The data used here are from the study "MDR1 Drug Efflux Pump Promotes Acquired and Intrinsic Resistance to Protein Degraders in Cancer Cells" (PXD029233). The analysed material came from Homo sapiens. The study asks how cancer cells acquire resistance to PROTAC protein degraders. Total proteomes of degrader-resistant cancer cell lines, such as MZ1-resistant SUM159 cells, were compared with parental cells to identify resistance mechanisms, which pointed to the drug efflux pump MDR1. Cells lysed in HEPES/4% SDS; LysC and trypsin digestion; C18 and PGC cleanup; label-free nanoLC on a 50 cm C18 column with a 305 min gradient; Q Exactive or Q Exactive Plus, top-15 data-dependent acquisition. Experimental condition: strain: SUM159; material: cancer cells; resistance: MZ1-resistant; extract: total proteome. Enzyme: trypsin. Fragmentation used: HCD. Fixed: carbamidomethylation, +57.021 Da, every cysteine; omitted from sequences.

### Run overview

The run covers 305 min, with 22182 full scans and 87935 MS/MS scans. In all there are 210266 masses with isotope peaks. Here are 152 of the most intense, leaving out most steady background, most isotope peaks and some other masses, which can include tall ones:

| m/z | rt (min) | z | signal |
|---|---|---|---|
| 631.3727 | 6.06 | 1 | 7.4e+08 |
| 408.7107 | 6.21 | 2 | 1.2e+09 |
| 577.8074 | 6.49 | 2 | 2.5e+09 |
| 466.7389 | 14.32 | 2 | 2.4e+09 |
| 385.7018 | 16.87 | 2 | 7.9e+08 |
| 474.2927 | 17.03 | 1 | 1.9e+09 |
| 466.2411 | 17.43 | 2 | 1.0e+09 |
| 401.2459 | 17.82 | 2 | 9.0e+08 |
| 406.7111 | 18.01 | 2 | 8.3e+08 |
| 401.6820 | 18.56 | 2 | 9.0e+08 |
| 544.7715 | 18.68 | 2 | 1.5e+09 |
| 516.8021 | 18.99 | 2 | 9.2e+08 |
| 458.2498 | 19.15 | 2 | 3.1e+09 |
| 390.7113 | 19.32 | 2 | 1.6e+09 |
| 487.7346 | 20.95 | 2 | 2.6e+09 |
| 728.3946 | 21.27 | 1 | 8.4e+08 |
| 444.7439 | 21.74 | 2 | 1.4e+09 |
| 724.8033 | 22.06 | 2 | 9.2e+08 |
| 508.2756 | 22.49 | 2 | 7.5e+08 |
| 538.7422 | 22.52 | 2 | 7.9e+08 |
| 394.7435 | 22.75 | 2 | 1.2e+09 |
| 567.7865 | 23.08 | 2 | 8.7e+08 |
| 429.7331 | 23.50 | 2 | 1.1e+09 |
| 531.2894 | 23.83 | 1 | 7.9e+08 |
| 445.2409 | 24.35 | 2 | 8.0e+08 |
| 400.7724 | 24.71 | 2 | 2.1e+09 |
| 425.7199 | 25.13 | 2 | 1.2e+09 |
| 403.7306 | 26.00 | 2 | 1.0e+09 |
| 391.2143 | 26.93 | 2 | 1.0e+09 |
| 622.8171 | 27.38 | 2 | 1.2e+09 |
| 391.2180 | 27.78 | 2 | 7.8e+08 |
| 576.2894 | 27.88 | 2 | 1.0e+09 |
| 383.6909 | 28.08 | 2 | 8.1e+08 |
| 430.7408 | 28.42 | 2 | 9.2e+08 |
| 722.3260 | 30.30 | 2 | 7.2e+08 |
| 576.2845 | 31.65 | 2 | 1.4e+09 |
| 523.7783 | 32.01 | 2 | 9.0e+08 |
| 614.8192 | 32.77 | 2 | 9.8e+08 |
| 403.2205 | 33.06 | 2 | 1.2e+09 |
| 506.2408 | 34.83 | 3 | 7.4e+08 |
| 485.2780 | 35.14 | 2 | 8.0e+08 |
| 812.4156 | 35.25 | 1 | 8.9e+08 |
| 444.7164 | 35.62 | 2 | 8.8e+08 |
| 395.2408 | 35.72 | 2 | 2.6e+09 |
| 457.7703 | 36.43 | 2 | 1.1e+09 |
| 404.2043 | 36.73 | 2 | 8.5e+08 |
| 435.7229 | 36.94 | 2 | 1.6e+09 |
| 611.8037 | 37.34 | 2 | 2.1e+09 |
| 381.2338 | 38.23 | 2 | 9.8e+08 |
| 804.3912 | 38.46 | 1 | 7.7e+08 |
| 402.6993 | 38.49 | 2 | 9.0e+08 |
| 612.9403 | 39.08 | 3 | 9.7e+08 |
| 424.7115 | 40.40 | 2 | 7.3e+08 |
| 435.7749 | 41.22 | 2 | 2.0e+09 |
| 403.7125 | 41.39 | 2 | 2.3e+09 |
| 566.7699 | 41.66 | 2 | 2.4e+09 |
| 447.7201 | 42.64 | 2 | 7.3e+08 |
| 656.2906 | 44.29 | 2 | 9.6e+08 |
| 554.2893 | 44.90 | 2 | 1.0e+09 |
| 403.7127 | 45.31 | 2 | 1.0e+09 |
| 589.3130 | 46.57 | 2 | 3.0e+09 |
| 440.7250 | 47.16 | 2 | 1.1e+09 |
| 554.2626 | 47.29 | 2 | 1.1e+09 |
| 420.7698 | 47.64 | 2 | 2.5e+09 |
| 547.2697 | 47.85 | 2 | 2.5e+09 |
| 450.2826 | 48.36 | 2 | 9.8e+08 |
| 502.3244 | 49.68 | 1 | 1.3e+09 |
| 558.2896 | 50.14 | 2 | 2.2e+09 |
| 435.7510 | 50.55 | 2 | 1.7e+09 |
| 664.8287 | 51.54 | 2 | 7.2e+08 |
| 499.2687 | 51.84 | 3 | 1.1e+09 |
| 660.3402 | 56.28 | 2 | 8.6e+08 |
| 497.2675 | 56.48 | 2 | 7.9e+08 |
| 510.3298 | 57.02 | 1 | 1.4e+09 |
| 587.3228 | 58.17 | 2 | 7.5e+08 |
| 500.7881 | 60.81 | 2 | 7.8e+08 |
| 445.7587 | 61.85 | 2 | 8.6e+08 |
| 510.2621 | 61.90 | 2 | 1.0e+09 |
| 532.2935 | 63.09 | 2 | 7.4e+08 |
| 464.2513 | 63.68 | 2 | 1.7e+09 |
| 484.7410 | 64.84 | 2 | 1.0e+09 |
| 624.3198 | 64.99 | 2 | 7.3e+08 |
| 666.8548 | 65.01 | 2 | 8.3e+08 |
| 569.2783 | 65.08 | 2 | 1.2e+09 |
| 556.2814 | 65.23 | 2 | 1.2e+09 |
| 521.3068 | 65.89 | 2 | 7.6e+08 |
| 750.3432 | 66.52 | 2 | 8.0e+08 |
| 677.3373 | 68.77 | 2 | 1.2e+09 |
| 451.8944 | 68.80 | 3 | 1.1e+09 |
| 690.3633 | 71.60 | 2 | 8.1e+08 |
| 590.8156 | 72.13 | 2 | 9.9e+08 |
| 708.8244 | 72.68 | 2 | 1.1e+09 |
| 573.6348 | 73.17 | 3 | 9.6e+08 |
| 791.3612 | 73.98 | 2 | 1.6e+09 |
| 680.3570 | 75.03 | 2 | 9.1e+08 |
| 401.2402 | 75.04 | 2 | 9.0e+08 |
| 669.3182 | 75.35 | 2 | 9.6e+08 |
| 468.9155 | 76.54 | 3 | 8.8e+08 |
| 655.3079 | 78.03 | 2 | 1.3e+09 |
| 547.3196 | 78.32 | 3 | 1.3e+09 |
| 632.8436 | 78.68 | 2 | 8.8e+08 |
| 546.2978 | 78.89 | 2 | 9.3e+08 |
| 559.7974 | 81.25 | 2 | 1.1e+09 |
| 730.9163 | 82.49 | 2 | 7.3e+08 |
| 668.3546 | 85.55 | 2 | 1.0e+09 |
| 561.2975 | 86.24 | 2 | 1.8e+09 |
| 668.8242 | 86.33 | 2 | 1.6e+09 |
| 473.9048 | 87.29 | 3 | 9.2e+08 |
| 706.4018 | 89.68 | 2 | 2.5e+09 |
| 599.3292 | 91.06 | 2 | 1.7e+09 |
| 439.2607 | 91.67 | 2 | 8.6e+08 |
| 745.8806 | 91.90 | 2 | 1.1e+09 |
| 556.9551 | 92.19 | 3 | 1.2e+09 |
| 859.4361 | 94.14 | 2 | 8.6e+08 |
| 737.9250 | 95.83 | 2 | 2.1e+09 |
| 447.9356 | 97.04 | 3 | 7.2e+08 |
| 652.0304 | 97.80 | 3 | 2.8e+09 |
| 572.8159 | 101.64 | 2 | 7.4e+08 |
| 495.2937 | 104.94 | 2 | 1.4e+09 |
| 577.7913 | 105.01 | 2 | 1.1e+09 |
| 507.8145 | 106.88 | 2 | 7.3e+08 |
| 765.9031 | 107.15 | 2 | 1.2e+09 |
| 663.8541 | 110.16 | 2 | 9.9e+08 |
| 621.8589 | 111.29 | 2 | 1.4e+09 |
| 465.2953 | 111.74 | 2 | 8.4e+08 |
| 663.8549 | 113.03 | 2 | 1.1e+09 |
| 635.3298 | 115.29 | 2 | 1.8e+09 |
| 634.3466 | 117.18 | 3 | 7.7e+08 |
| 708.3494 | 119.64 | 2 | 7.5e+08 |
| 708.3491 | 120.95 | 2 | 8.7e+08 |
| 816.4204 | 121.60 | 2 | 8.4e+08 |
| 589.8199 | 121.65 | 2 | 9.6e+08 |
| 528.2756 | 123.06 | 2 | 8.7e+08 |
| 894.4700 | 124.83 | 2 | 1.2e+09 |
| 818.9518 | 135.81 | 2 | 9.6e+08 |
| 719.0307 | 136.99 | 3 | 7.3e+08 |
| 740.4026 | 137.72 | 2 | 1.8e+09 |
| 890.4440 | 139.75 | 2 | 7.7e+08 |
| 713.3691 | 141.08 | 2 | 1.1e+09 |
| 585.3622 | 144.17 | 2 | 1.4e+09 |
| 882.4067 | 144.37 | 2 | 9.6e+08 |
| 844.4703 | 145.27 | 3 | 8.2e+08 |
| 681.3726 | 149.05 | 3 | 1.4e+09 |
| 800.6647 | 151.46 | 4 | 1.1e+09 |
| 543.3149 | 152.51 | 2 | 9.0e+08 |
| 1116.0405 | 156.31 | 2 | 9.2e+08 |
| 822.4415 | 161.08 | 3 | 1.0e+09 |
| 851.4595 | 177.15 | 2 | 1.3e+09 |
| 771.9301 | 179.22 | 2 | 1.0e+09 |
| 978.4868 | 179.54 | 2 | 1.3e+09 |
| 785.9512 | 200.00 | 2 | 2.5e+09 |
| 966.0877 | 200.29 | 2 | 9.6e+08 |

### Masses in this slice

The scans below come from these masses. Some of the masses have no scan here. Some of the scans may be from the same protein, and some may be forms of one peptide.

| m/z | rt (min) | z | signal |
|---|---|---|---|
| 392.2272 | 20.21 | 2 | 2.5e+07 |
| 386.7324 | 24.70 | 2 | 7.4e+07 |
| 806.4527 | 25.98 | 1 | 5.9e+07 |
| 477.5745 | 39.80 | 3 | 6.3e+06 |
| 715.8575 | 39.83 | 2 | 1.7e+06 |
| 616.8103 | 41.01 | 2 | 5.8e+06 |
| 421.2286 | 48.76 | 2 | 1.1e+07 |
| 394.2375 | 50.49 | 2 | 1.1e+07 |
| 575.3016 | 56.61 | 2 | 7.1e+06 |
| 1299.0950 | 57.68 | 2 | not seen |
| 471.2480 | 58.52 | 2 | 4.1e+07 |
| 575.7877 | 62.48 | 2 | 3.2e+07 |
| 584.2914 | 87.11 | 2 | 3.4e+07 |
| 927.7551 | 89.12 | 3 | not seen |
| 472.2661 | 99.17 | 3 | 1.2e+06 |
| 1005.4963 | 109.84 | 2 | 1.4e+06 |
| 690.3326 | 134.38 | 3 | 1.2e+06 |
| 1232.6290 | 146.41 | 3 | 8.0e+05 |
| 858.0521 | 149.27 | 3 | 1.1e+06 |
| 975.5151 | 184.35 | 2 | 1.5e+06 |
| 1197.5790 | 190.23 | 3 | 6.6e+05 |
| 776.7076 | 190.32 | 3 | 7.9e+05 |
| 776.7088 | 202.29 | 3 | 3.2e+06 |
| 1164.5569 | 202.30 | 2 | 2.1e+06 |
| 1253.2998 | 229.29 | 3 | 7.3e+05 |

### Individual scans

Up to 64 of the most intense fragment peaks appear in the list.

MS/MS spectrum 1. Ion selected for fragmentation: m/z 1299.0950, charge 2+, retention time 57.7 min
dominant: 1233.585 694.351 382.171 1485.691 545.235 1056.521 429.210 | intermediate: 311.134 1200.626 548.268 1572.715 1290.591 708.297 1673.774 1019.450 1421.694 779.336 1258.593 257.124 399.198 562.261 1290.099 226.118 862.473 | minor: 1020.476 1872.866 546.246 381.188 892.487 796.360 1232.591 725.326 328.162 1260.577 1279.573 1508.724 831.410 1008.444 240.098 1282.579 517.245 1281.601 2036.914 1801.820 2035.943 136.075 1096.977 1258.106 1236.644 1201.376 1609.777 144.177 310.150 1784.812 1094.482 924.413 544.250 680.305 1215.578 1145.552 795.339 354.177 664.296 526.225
Leading candidate: QQAAYYAQTSPQGM[+15.9949]PQHPPAPQGQ
How sure: almost certain, 99%
Protein: Far upstream element-binding protein 1 (FUBP1, Q96AE4)
Identified fragments:
136.075,Imm-Y
226.118,internal-PQ
240.098,b2-NH3
257.124,b2
310.150,b3-H2O
311.134,b3-NH3
328.162,b3
354.177,internal-APQG
381.188,b4-H2O
382.171,b4-NH3
399.198,b4
429.210,y4
526.225,internal-YYAQ
544.250,b5-H2O
545.235,b5-NH3
562.261,b5
694.351,y7
708.297,b6-NH3
725.326,b6
779.336,b7-NH3
796.360,b7
831.410,y8
924.413,b8
1008.444,b9-NH3
1056.521,y10
1094.482,b10-H2O
1260.577,y12
1290.099,p-H2O^2+
1290.591,p-NH3^2+
1421.694,y14-CH4SO
1485.691,y14
1508.724,y15-CH4SO
1572.715,y15
1609.777,y16-CH4SO
1673.774,y16
1784.812,y17-NH3
1801.820,y17
1872.866,y18
2035.943,y19

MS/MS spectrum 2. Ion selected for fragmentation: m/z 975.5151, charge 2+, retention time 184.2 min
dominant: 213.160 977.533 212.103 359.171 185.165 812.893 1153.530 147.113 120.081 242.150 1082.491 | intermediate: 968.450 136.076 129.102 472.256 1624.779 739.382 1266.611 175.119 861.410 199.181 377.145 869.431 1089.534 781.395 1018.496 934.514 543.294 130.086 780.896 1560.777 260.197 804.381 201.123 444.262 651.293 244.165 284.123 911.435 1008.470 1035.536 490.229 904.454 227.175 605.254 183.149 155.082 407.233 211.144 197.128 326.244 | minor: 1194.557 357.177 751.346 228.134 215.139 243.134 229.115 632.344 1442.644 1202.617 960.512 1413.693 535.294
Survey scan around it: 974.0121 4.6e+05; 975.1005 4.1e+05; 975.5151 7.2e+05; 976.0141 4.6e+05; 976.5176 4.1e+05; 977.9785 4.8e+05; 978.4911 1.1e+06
Leading candidate: VILPNFLANGGDGFQM[+15.9949]IK
How sure: almost certain, 99%
Protein: 5'-nucleotidase (NT5E, P21589)
Identified fragments:
120.081,Imm-F
129.102,y1-H2O
130.086,y1-NH3
147.113,y1
183.149,internal-LP-CO
185.165,a2
199.181,internal-IL-CO
211.144,internal-LP
212.103,internal-PN
213.160,b2
227.175,internal-IL
260.197,y2
326.244,b3
359.171,internal-PNF
377.145,internal-GDGF
407.233,y3
472.256,internal-LPNF
535.294,y4
543.294,internal-PNFLA
739.382,y6
780.896,y15-CH4SO^2+
781.395,y15-CH4SO^2+ 13C
804.381,y15-NH3^2+
812.893,y15^2+
869.431,y16^2+
904.454,y9-CH4SO
911.435,y8
968.450,y9
1018.496,y10-CH4SO
1082.491,y10
1089.534,y11-CH4SO
1153.530,y11
1202.617,y12-CH4SO
1266.611,y12
1413.693,y13
1560.777,y15-CH4SO
1624.779,y15

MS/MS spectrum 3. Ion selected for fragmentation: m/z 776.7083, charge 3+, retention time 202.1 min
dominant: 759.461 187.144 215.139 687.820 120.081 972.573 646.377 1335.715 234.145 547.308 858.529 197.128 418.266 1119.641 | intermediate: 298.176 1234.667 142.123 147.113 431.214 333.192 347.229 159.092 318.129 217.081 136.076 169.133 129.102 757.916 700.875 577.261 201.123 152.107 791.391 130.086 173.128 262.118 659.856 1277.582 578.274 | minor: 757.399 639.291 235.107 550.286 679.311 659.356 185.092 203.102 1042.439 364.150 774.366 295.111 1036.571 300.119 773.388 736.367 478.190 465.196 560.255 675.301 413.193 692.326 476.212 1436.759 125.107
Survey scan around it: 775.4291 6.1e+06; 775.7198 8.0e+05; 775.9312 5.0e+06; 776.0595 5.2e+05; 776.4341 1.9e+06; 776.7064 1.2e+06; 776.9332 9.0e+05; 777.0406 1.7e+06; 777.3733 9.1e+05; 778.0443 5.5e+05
Leading candidate: FM[+15.9949]VQTIFAPPNTSDMEAVWK
How sure: highly likely, 90%
Protein: Vesicle-associated membrane protein-associated protein A (VAPA, Q9P0L0)
Identified fragments:
120.081,Imm-F
129.102,y1-H2O
130.086,y1-NH3
147.113,y1
159.092,Imm-W
295.111,b2
333.192,y2
639.291,y11^2+
679.311,y12-NH3^2+
687.820,y12^2+
736.367,b6
1277.582,y11

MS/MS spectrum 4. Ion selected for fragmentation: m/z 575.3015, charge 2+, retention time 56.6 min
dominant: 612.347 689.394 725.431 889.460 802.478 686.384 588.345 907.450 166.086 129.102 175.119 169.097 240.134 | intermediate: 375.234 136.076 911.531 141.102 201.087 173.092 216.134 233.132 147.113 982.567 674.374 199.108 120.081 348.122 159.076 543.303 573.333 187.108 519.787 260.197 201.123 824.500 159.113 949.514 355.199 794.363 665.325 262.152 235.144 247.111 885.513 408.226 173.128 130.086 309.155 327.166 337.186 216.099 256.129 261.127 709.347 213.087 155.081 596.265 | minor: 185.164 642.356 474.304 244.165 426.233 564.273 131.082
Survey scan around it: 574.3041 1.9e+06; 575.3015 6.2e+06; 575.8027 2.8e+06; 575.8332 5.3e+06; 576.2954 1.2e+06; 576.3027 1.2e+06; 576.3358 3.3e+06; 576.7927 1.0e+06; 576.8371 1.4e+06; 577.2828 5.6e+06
Leading candidate: AEM[+15.9949]LTNVISR
How sure: almost certain, 99%
Protein: Melanoma-associated antigen C1 (MAGEC1, O60732)
Identified fragments:
173.092,a2
175.119,y1
201.087,b2
262.152,y2
348.122,b3
375.234,y3
474.304,y4
543.303,p-CH4SO^2+
588.345,y5
689.394,y6
802.478,y7
885.513,y8-CH4SO
949.514,y8
Looks chimeric with: APASVLPAATPR (2+), giving b2 169.097, b3 240.134, b4 327.166, b5 426.233, y6 612.347, y7 725.431, y8 824.500, y9 911.531, y10 982.567

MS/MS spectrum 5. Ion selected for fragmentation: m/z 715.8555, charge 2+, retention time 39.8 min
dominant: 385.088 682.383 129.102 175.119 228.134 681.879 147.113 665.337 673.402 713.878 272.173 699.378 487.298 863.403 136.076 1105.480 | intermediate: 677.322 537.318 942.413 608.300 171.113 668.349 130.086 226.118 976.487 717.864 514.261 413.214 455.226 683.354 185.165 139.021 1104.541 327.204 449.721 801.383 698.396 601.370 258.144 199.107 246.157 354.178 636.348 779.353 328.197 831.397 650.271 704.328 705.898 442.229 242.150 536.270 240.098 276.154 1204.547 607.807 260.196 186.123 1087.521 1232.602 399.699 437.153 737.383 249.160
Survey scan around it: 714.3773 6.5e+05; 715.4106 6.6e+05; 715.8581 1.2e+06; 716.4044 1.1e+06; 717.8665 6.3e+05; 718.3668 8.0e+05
Leading candidate: TPQQLWYTHEK
How sure: almost certain, 99%
Protein: Nucleolar transcription factor 1 (UBTF, P17480)
Identified fragments:
129.102,y1-H2O
130.086,y1-NH3
136.076,Imm-Y
147.113,y1
171.113,a2
199.107,b2
258.144,y2-H2O
276.154,y2
354.178,internal-PQQ
413.214,y3
455.226,b4
514.261,y4
665.337,y10^2+
677.322,y5
863.403,y6
976.487,y7
1087.521,y8-NH3
1104.541,y8
1232.602,y9

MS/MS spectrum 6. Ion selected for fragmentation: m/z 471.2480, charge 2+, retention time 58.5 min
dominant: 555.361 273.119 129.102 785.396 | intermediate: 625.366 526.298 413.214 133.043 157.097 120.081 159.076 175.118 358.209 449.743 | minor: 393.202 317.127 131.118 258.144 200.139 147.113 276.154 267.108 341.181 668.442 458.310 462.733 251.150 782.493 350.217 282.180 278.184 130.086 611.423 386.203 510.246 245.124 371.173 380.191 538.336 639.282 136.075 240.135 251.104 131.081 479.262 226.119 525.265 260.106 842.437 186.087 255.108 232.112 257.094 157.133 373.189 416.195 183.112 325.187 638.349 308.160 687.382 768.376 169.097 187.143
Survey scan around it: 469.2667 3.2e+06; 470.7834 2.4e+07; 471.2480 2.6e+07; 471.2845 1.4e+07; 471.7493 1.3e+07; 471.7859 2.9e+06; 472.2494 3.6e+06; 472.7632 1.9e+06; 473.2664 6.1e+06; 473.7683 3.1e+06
Leading candidate: no peptide assigned

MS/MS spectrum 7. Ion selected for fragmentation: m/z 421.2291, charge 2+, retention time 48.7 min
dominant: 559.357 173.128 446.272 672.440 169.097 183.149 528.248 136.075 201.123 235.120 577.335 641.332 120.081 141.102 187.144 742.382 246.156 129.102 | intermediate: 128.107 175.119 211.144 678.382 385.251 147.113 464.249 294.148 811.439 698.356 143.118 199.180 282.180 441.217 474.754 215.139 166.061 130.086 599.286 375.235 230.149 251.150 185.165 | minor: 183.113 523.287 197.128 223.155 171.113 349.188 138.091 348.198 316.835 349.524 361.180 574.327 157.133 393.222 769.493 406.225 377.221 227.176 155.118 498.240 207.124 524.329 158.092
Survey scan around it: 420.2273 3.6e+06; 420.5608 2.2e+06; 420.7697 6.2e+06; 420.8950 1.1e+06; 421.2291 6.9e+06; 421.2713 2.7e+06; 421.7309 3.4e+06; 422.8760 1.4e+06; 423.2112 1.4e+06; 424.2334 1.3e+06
Leading candidate: VTISFM[+15.9949]K
How sure: almost certain, 99%
Protein: Serine/threonine-protein phosphatase 5 (PPP5C, P53041)
Identified fragments:
120.081,Imm-F
129.102,y1-H2O
130.086,y1-NH3
147.113,y1
173.128,a2
183.113,b2-H2O
201.123,b2
230.149,y2-CH4SO
294.148,y2
377.221,y3-CH4SO
441.217,y3
464.249,y4-CH4SO
528.248,y4
577.335,y5-CH4SO
641.332,y5
678.382,y6-CH4SO
742.382,y6
Looks chimeric with: APIIAVTR (2+), giving b2 169.097, y1 175.119, b3 282.180, y3 375.235, y4 446.272, y5 559.357, y6 672.440, y7 769.493

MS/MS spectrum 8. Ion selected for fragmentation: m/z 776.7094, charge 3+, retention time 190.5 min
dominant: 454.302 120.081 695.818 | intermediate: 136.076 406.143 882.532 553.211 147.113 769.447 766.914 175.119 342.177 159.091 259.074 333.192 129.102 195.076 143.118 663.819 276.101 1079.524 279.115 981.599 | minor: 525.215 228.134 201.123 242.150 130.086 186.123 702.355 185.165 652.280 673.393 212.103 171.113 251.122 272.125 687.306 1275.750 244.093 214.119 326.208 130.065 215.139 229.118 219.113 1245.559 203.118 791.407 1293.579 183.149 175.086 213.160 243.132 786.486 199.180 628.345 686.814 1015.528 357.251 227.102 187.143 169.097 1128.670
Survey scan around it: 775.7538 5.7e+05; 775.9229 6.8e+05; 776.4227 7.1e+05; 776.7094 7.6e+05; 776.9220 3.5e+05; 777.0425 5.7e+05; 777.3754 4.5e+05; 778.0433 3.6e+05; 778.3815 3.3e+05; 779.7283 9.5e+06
Leading candidate: FMVQTIFAPPNTSDM[+15.9949]EAVWK
How sure: highly likely, 90%
Protein: Vesicle-associated membrane protein-associated protein A (VAPA, Q9P0L0)
Identified fragments:
120.081,Imm-F
129.102,y1-H2O
130.086,y1-NH3
147.113,y1
159.091,Imm-W
251.122,a2
279.115,b2
333.192,y2
663.819,y12-CH4SO^2+
686.814,y12-H2O^2+
687.306,y12-NH3^2+
695.818,y12^2+
1293.579,y11
Looks chimeric with: QM[+15.9949]FFVISLDPPIK (2+), giving b2 276.101, y3 357.251, y4 454.302, y7 769.447, y8 882.532, y9 981.599, y10 1128.670

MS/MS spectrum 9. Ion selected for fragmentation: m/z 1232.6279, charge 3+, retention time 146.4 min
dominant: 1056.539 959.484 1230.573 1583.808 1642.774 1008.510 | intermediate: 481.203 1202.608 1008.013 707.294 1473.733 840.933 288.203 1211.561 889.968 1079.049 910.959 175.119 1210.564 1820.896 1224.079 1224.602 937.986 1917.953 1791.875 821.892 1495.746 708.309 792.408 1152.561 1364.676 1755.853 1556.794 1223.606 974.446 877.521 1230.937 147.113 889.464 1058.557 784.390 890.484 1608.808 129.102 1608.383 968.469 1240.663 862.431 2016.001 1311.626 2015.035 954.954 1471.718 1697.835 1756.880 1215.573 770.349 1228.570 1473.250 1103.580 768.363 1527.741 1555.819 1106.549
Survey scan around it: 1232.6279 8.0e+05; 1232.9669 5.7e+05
Leading candidate: [+43.0058]-ATEHPEPPKAELQLPPPPPPGHYGAWAAQELQAK
How sure: less likely, 35%
Protein: Splicing factor 3B subunit 2 (SF3B2, Q13435), if the peptide is right
Identified fragments:
129.102,y1-H2O
147.113,y1
784.390,b14-NH3^2+
862.431,y16^2+
889.968,b16^2+
910.959,y17^2+
959.484,y18^2+
1008.013,y19^2+
1008.510,y19^2+ 13C
1056.539,y20^2+
1103.580,b21-H2O^2+
1230.573,b11
1471.718,b13
1608.808,y15-H2O
1820.896,y17
1917.953,y18
2015.035,y19

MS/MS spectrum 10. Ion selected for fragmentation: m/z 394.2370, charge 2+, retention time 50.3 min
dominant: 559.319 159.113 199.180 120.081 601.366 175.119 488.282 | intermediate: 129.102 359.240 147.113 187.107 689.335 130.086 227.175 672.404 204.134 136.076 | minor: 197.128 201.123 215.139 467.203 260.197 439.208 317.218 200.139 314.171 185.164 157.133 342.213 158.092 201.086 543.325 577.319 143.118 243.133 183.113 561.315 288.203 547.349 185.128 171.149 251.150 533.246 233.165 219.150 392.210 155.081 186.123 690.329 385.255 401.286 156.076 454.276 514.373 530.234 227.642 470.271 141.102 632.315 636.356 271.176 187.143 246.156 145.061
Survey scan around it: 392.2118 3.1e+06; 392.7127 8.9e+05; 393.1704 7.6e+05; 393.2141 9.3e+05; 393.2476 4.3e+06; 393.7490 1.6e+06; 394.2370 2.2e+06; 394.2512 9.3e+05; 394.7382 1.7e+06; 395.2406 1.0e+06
Leading candidate: SVLEAIR
How sure: highly likely, 95%
Protein: Serine/threonine-protein phosphatase 6 regulatory subunit 3 (PPP6R3, Q5H9R7) (or a close relative)
Identified fragments:
158.092,y1-NH3
159.113,a2
175.119,y1
187.107,b2
271.176,y2-NH3
288.203,y2
314.171,internal-LEA
342.213,y3-NH3
359.240,y3
470.271,y4-H2O
488.282,y4
601.366,y5

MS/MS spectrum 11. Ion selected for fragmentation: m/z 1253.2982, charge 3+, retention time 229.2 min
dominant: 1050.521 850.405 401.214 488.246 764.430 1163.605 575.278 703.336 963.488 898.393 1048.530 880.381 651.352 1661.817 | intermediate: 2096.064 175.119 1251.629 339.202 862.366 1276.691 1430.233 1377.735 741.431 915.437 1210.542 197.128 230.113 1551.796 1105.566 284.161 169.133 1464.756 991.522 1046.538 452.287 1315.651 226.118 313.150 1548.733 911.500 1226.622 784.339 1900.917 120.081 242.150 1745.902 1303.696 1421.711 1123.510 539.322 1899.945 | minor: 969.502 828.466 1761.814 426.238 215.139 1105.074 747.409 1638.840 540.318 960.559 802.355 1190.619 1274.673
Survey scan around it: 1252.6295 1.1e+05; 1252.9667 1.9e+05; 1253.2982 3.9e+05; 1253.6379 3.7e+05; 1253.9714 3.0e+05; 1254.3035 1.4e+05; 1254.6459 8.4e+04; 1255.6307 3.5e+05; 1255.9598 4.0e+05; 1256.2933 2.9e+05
Leading candidate: TQSTFEGFPQSPLQIPVSSSSSSTLLSLFQSSPER at M+1
How sure: almost certain, 99%
Protein: Melanoma-associated antigen C1 (MAGEC1, O60732)
Identified fragments:
120.081,Imm-F
169.133,internal-PV-CO
175.119,y1
197.128,internal-PV
215.139,internal-TL
226.118,internal-PQ
230.113,b2
242.150,internal-LQ
284.161,internal-PVS
313.150,internal-PQS
339.202,internal-PLQ
401.214,y3
426.238,internal-QSPL
452.287,internal-PLQI
488.246,y4
575.278,y5
703.336,y6
850.405,y7
880.381,b8-H2O
898.393,b8
963.488,y8
1048.530,y20^2+
1050.521,y9
1105.074,y21^2+
1105.566,y21^2+ 13C
1123.510,b10
1163.605,y10
1210.542,b11
1276.691,y11
1377.735,y12
1430.233,y27^2+
1464.756,y13
1548.733,b14
1551.796,y14
1638.840,y15
1661.817,b15
1899.945,y18
2096.064,y20

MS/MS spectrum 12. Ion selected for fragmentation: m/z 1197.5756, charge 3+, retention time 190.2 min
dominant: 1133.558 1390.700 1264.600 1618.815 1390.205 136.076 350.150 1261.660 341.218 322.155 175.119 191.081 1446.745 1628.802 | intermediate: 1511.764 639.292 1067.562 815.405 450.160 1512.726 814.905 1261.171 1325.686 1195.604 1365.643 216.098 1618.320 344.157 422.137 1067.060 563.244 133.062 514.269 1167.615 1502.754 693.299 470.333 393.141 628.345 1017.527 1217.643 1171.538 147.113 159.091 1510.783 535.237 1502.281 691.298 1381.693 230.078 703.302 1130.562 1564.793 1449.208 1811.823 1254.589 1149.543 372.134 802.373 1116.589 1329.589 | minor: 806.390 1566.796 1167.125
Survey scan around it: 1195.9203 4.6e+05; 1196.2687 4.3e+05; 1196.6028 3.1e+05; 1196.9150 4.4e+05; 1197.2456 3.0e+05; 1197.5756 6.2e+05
Leading candidate: NDYGIQPNCPAVPFSVTVPDM[+15.9949]TESPTFHPLLK at M+3
How sure: highly likely, 85%
Protein: Ectopic P granules protein 5 homolog (EPG5, Q9HCE0)
Identified fragments:
136.076,Imm-Y
147.113,y1
230.078,b2
393.141,b3
450.160,b4
470.333,y4
563.244,b5
691.298,b6
806.390,y14-NH3^2+
814.905,y14^2+
815.405,y14^2+ 13C
1329.589,b12
1449.208,y26^2+
1564.793,y14-CH4SO
1628.802,y14

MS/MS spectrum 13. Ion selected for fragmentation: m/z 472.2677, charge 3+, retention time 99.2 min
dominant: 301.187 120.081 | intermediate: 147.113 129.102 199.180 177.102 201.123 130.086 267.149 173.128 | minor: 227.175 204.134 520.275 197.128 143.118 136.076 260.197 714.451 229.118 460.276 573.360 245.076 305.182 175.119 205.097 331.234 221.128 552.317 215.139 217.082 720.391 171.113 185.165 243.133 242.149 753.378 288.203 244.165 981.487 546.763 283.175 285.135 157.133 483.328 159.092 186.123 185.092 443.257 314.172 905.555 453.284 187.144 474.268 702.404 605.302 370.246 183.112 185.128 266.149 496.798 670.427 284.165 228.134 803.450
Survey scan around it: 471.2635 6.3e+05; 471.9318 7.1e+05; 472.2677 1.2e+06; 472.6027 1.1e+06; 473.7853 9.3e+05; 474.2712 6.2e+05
Leading candidate: FFQSPAHINLLK
How sure: almost certain, 99%
Protein: Ectopic P granules protein 5 homolog (EPG5, Q9HCE0)
Identified fragments:
120.081,Imm-F
129.102,y1-H2O
130.086,y1-NH3
147.113,y1
187.144,y3^2+
244.165,y4^2+
260.197,y2
267.149,a2
453.284,y8^2+
496.798,y9^2+
552.317,y10-NH3^2+
905.555,y8

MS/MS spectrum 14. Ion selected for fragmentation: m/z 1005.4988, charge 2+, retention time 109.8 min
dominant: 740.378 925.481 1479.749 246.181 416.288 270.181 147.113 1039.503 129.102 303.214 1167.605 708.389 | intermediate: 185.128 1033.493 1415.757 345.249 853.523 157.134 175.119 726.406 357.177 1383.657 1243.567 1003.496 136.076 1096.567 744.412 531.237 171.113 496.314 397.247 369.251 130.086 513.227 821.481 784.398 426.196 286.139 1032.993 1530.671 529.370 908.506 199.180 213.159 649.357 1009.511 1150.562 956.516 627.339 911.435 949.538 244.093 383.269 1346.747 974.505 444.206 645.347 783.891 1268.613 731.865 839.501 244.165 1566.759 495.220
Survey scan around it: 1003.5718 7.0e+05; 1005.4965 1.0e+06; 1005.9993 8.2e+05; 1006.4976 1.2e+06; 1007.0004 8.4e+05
Leading candidate: ALGDSSPSQAM[+15.9949]QEYIAVVK
How sure: almost certain, 99%
Protein: Acyl-CoA-binding domain-containing protein 6 (ACBD6, Q9BR61)
Identified fragments:
129.102,y1-H2O
130.086,y1-NH3
136.076,Imm-Y
147.113,y1
157.134,a2
185.128,b2
246.181,y2
286.139,internal-LGD
345.249,y3
357.177,b4
416.288,y4
426.196,b5-H2O
444.206,b5
513.227,b6-H2O
529.370,y5
531.237,b6
731.865,y13-NH3^2+
740.378,y13^2+
783.891,y14^2+
784.398,y14^2+ 13C
821.481,y7
949.538,y8
1096.567,y9
1167.605,y10
1415.757,y13-CH4SO
1479.749,y13
1566.759,y14
Looks chimeric with: VAVVLM[+15.9949]DTQGAFDSQSTVK (2+), giving b2 171.113, b3 270.181, b4 369.251, y10 1039.503, y12 1268.613, y14 1530.671

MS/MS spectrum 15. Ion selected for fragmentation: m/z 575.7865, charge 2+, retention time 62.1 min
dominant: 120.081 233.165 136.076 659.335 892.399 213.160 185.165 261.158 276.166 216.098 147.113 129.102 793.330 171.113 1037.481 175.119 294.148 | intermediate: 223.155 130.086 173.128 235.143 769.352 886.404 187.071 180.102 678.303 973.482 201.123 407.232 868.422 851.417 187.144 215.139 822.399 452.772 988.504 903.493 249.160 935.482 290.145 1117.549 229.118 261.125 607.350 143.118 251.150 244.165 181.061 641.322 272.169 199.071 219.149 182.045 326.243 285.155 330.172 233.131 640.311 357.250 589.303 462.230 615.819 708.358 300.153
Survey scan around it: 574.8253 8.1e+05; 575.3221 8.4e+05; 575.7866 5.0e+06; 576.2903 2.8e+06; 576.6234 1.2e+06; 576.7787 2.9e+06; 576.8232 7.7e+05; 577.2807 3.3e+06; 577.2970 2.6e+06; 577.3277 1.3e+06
Leading candidate: LGEDESLLM[+15.9949]K
How sure: almost certain, 99%
Protein: Serine/threonine-protein phosphatase 6 regulatory subunit 3 (PPP6R3, Q5H9R7)
Identified fragments:
129.102,y1-H2O
130.086,y1-NH3
143.118,a2
147.113,y1
171.113,b2
294.148,y2
300.153,b3
407.232,y3
607.350,y5
851.417,y7
973.482,y9-CH4SO
1037.481,y9
Looks chimeric with: LVLYPSAQEK (2+), giving b2 213.160, b3 326.243, y6 659.335, y7 822.399, y8 935.482

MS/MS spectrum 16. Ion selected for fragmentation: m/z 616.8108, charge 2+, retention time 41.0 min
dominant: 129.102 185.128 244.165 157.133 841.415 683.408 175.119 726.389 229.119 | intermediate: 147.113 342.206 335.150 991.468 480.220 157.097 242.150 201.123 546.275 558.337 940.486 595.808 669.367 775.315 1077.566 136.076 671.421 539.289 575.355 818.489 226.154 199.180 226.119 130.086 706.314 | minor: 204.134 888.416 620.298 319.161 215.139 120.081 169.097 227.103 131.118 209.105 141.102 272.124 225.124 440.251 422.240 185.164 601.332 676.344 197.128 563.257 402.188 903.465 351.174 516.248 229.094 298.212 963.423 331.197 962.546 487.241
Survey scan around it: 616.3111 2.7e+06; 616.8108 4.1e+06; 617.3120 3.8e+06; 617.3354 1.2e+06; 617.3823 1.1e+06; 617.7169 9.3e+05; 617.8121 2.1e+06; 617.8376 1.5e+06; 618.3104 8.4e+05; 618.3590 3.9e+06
Leading candidate: LQEELSAATDR
How sure: highly likely, 90%
Protein: RUN and FYVE domain-containing protein 1 (RUFY1, Q96T51)
Identified fragments:
175.119,y1
225.124,b2-NH3
242.150,b2
487.241,y9-H2O^2+
516.248,y5-NH3
620.298,y6
991.468,y9

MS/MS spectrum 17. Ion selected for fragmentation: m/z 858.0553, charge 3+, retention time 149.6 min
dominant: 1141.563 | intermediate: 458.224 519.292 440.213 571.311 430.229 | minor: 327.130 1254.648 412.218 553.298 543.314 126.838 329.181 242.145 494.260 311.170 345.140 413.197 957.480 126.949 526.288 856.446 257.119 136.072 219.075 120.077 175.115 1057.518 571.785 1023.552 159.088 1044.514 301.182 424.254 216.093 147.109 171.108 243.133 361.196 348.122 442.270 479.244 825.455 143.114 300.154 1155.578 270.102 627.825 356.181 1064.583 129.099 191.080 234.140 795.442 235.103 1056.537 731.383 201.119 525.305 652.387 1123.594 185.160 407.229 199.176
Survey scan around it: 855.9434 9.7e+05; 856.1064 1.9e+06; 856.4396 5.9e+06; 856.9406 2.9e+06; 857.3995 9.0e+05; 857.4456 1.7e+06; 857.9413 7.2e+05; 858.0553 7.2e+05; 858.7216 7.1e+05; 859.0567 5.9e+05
Leading candidate: EFEMWAPDFYVVTYTGDKESR at M+2
How sure: less likely, 30%
Alternatives: AAAPAPEEEM[+15.9949]DECEQALAAEPKAK - less likely, 5%
Protein: Chromodomain-helicase-DNA-binding protein 5 (CHD5, Q8TDI0), if the peptide is right
Identified fragments, assuming the first:
519.292,y4
627.825,y11^2+
1155.578,y10
1254.648,y11

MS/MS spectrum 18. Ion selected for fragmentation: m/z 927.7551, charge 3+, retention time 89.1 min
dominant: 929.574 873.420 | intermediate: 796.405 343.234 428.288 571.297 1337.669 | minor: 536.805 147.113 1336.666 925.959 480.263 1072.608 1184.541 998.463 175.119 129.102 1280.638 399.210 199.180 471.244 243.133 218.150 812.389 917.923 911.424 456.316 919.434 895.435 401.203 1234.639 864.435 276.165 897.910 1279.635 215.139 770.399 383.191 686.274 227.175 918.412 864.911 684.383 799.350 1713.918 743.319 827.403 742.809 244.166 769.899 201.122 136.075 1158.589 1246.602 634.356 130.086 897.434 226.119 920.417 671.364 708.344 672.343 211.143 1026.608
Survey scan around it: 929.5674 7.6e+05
Leading candidate: NRQPPDSGPM[+15.9949]CDLLWSDPQPQNGR
How sure: highly likely, 90%
Protein: Serine/threonine-protein phosphatase 5 (PPP5C, P53041)
Identified fragments:
175.119,y1
399.210,b3
571.297,y5
686.274,b12^2+
708.344,b6
742.809,b13^2+
796.405,y7
799.350,b14^2+
911.424,y8
998.463,y9
1184.541,y10

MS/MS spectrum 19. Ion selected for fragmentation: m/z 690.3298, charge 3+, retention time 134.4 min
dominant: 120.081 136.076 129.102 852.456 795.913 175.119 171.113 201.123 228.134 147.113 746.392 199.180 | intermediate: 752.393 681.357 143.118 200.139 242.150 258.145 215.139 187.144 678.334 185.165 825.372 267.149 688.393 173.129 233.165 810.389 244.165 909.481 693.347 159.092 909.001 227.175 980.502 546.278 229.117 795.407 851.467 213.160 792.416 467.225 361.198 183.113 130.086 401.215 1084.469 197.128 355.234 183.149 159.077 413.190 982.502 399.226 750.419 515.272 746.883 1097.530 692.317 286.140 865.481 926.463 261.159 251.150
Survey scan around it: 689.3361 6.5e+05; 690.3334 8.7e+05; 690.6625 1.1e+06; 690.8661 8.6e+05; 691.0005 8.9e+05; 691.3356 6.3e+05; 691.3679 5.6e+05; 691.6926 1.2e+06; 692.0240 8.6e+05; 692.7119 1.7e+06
Leading candidate: RGFPGYM[+15.9949]YTDLATIYER
How sure: almost certain, 99%
Protein: V-type proton ATPase subunit B, brain isoform (ATP6V1B2, P21281) (or a close relative)
Identified fragments:
120.081,Imm-F
136.076,Imm-Y
175.119,y1
361.198,b3
413.190,b7^2+
467.225,y3
515.272,b5
678.334,b6
681.357,y5
752.393,y6
825.372,b7
865.481,y7
980.502,y8

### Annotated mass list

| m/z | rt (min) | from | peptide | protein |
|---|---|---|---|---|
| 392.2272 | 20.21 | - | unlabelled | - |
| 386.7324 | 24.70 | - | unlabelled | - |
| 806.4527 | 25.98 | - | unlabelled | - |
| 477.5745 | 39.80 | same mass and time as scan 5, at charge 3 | TPQQLWYTHEK | UBTF |
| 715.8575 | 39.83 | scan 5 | TPQQLWYTHEK | UBTF |
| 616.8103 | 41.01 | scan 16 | LQEELSAATDR | RUFY1 |
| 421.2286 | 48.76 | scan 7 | VTISFM[+15.9949]K | PPP5C |
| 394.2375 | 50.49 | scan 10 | SVLEAIR | PPP6R3 (or a close relative) |
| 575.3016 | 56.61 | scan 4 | AEM[+15.9949]LTNVISR | MAGEC1 |
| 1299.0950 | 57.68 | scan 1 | QQAAYYAQTSPQGM[+15.9949]PQHPPAPQGQ | FUBP1 |
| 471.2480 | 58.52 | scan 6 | unlabelled | - |
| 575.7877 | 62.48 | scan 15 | LGEDESLLM[+15.9949]K | PPP6R3 |
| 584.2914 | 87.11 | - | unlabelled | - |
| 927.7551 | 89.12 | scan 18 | NRQPPDSGPM[+15.9949]CDLLWSDPQPQNGR | PPP5C |
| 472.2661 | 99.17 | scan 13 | FFQSPAHINLLK | EPG5 |
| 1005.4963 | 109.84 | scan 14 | ALGDSSPSQAM[+15.9949]QEYIAVVK | ACBD6 |
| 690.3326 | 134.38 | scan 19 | RGFPGYM[+15.9949]YTDLATIYER | ATP6V1B2 (or a close relative) |
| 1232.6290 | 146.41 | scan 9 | [+43.0058]-ATEHPEPPKAELQLPPPPPPGHYGAWAAQELQAK (only a guess) | SF3B2, if the peptide is right |
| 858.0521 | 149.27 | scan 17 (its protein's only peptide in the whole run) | EFEMWAPDFYVVTYTGDKESR at M+2 (only a guess) | CHD5, if the peptide is right (rests on one peptide) |
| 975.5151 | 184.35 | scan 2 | VILPNFLANGGDGFQM[+15.9949]IK | NT5E |
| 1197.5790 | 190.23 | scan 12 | NDYGIQPNCPAVPFSVTVPDM[+15.9949]TESPTFHPLLK at M+3 | EPG5 |
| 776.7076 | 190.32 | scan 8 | FMVQTIFAPPNTSDM[+15.9949]EAVWK | VAPA |
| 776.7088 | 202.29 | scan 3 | FM[+15.9949]VQTIFAPPNTSDMEAVWK | VAPA |
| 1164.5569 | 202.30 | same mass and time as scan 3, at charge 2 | FM[+15.9949]VQTIFAPPNTSDMEAVWK | VAPA |
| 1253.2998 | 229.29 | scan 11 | TQSTFEGFPQSPLQIPVSSSSSSTLLSLFQSSPER at M+1 | MAGEC1 |

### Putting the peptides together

- Scans 4 and 11: 2 peptides of Melanoma-associated antigen C1 (MAGEC1, O60732). These scans cover residues 291-325 and 932-941 of its 1142 residues.
- Scans 7 and 18: 2 peptides of Serine/threonine-protein phosphatase 5 (PPP5C, P53041). These scans cover residues 186-192 and 372-395 of its 499 residues.
- Scans 10 and 15: 2 peptides of Serine/threonine-protein phosphatase 6 regulatory subunit 3 (PPP6R3, Q5H9R7). These scans cover residues 96-105 and 304-310 of its 873 residues. 1 of the peptides could also come from a close relative.
- Scans 12 and 13: 2 peptides of Ectopic P granules protein 5 homolog (EPG5, Q9HCE0). These scans cover residues 980-1011 and 1339-1350 of its 2579 residues.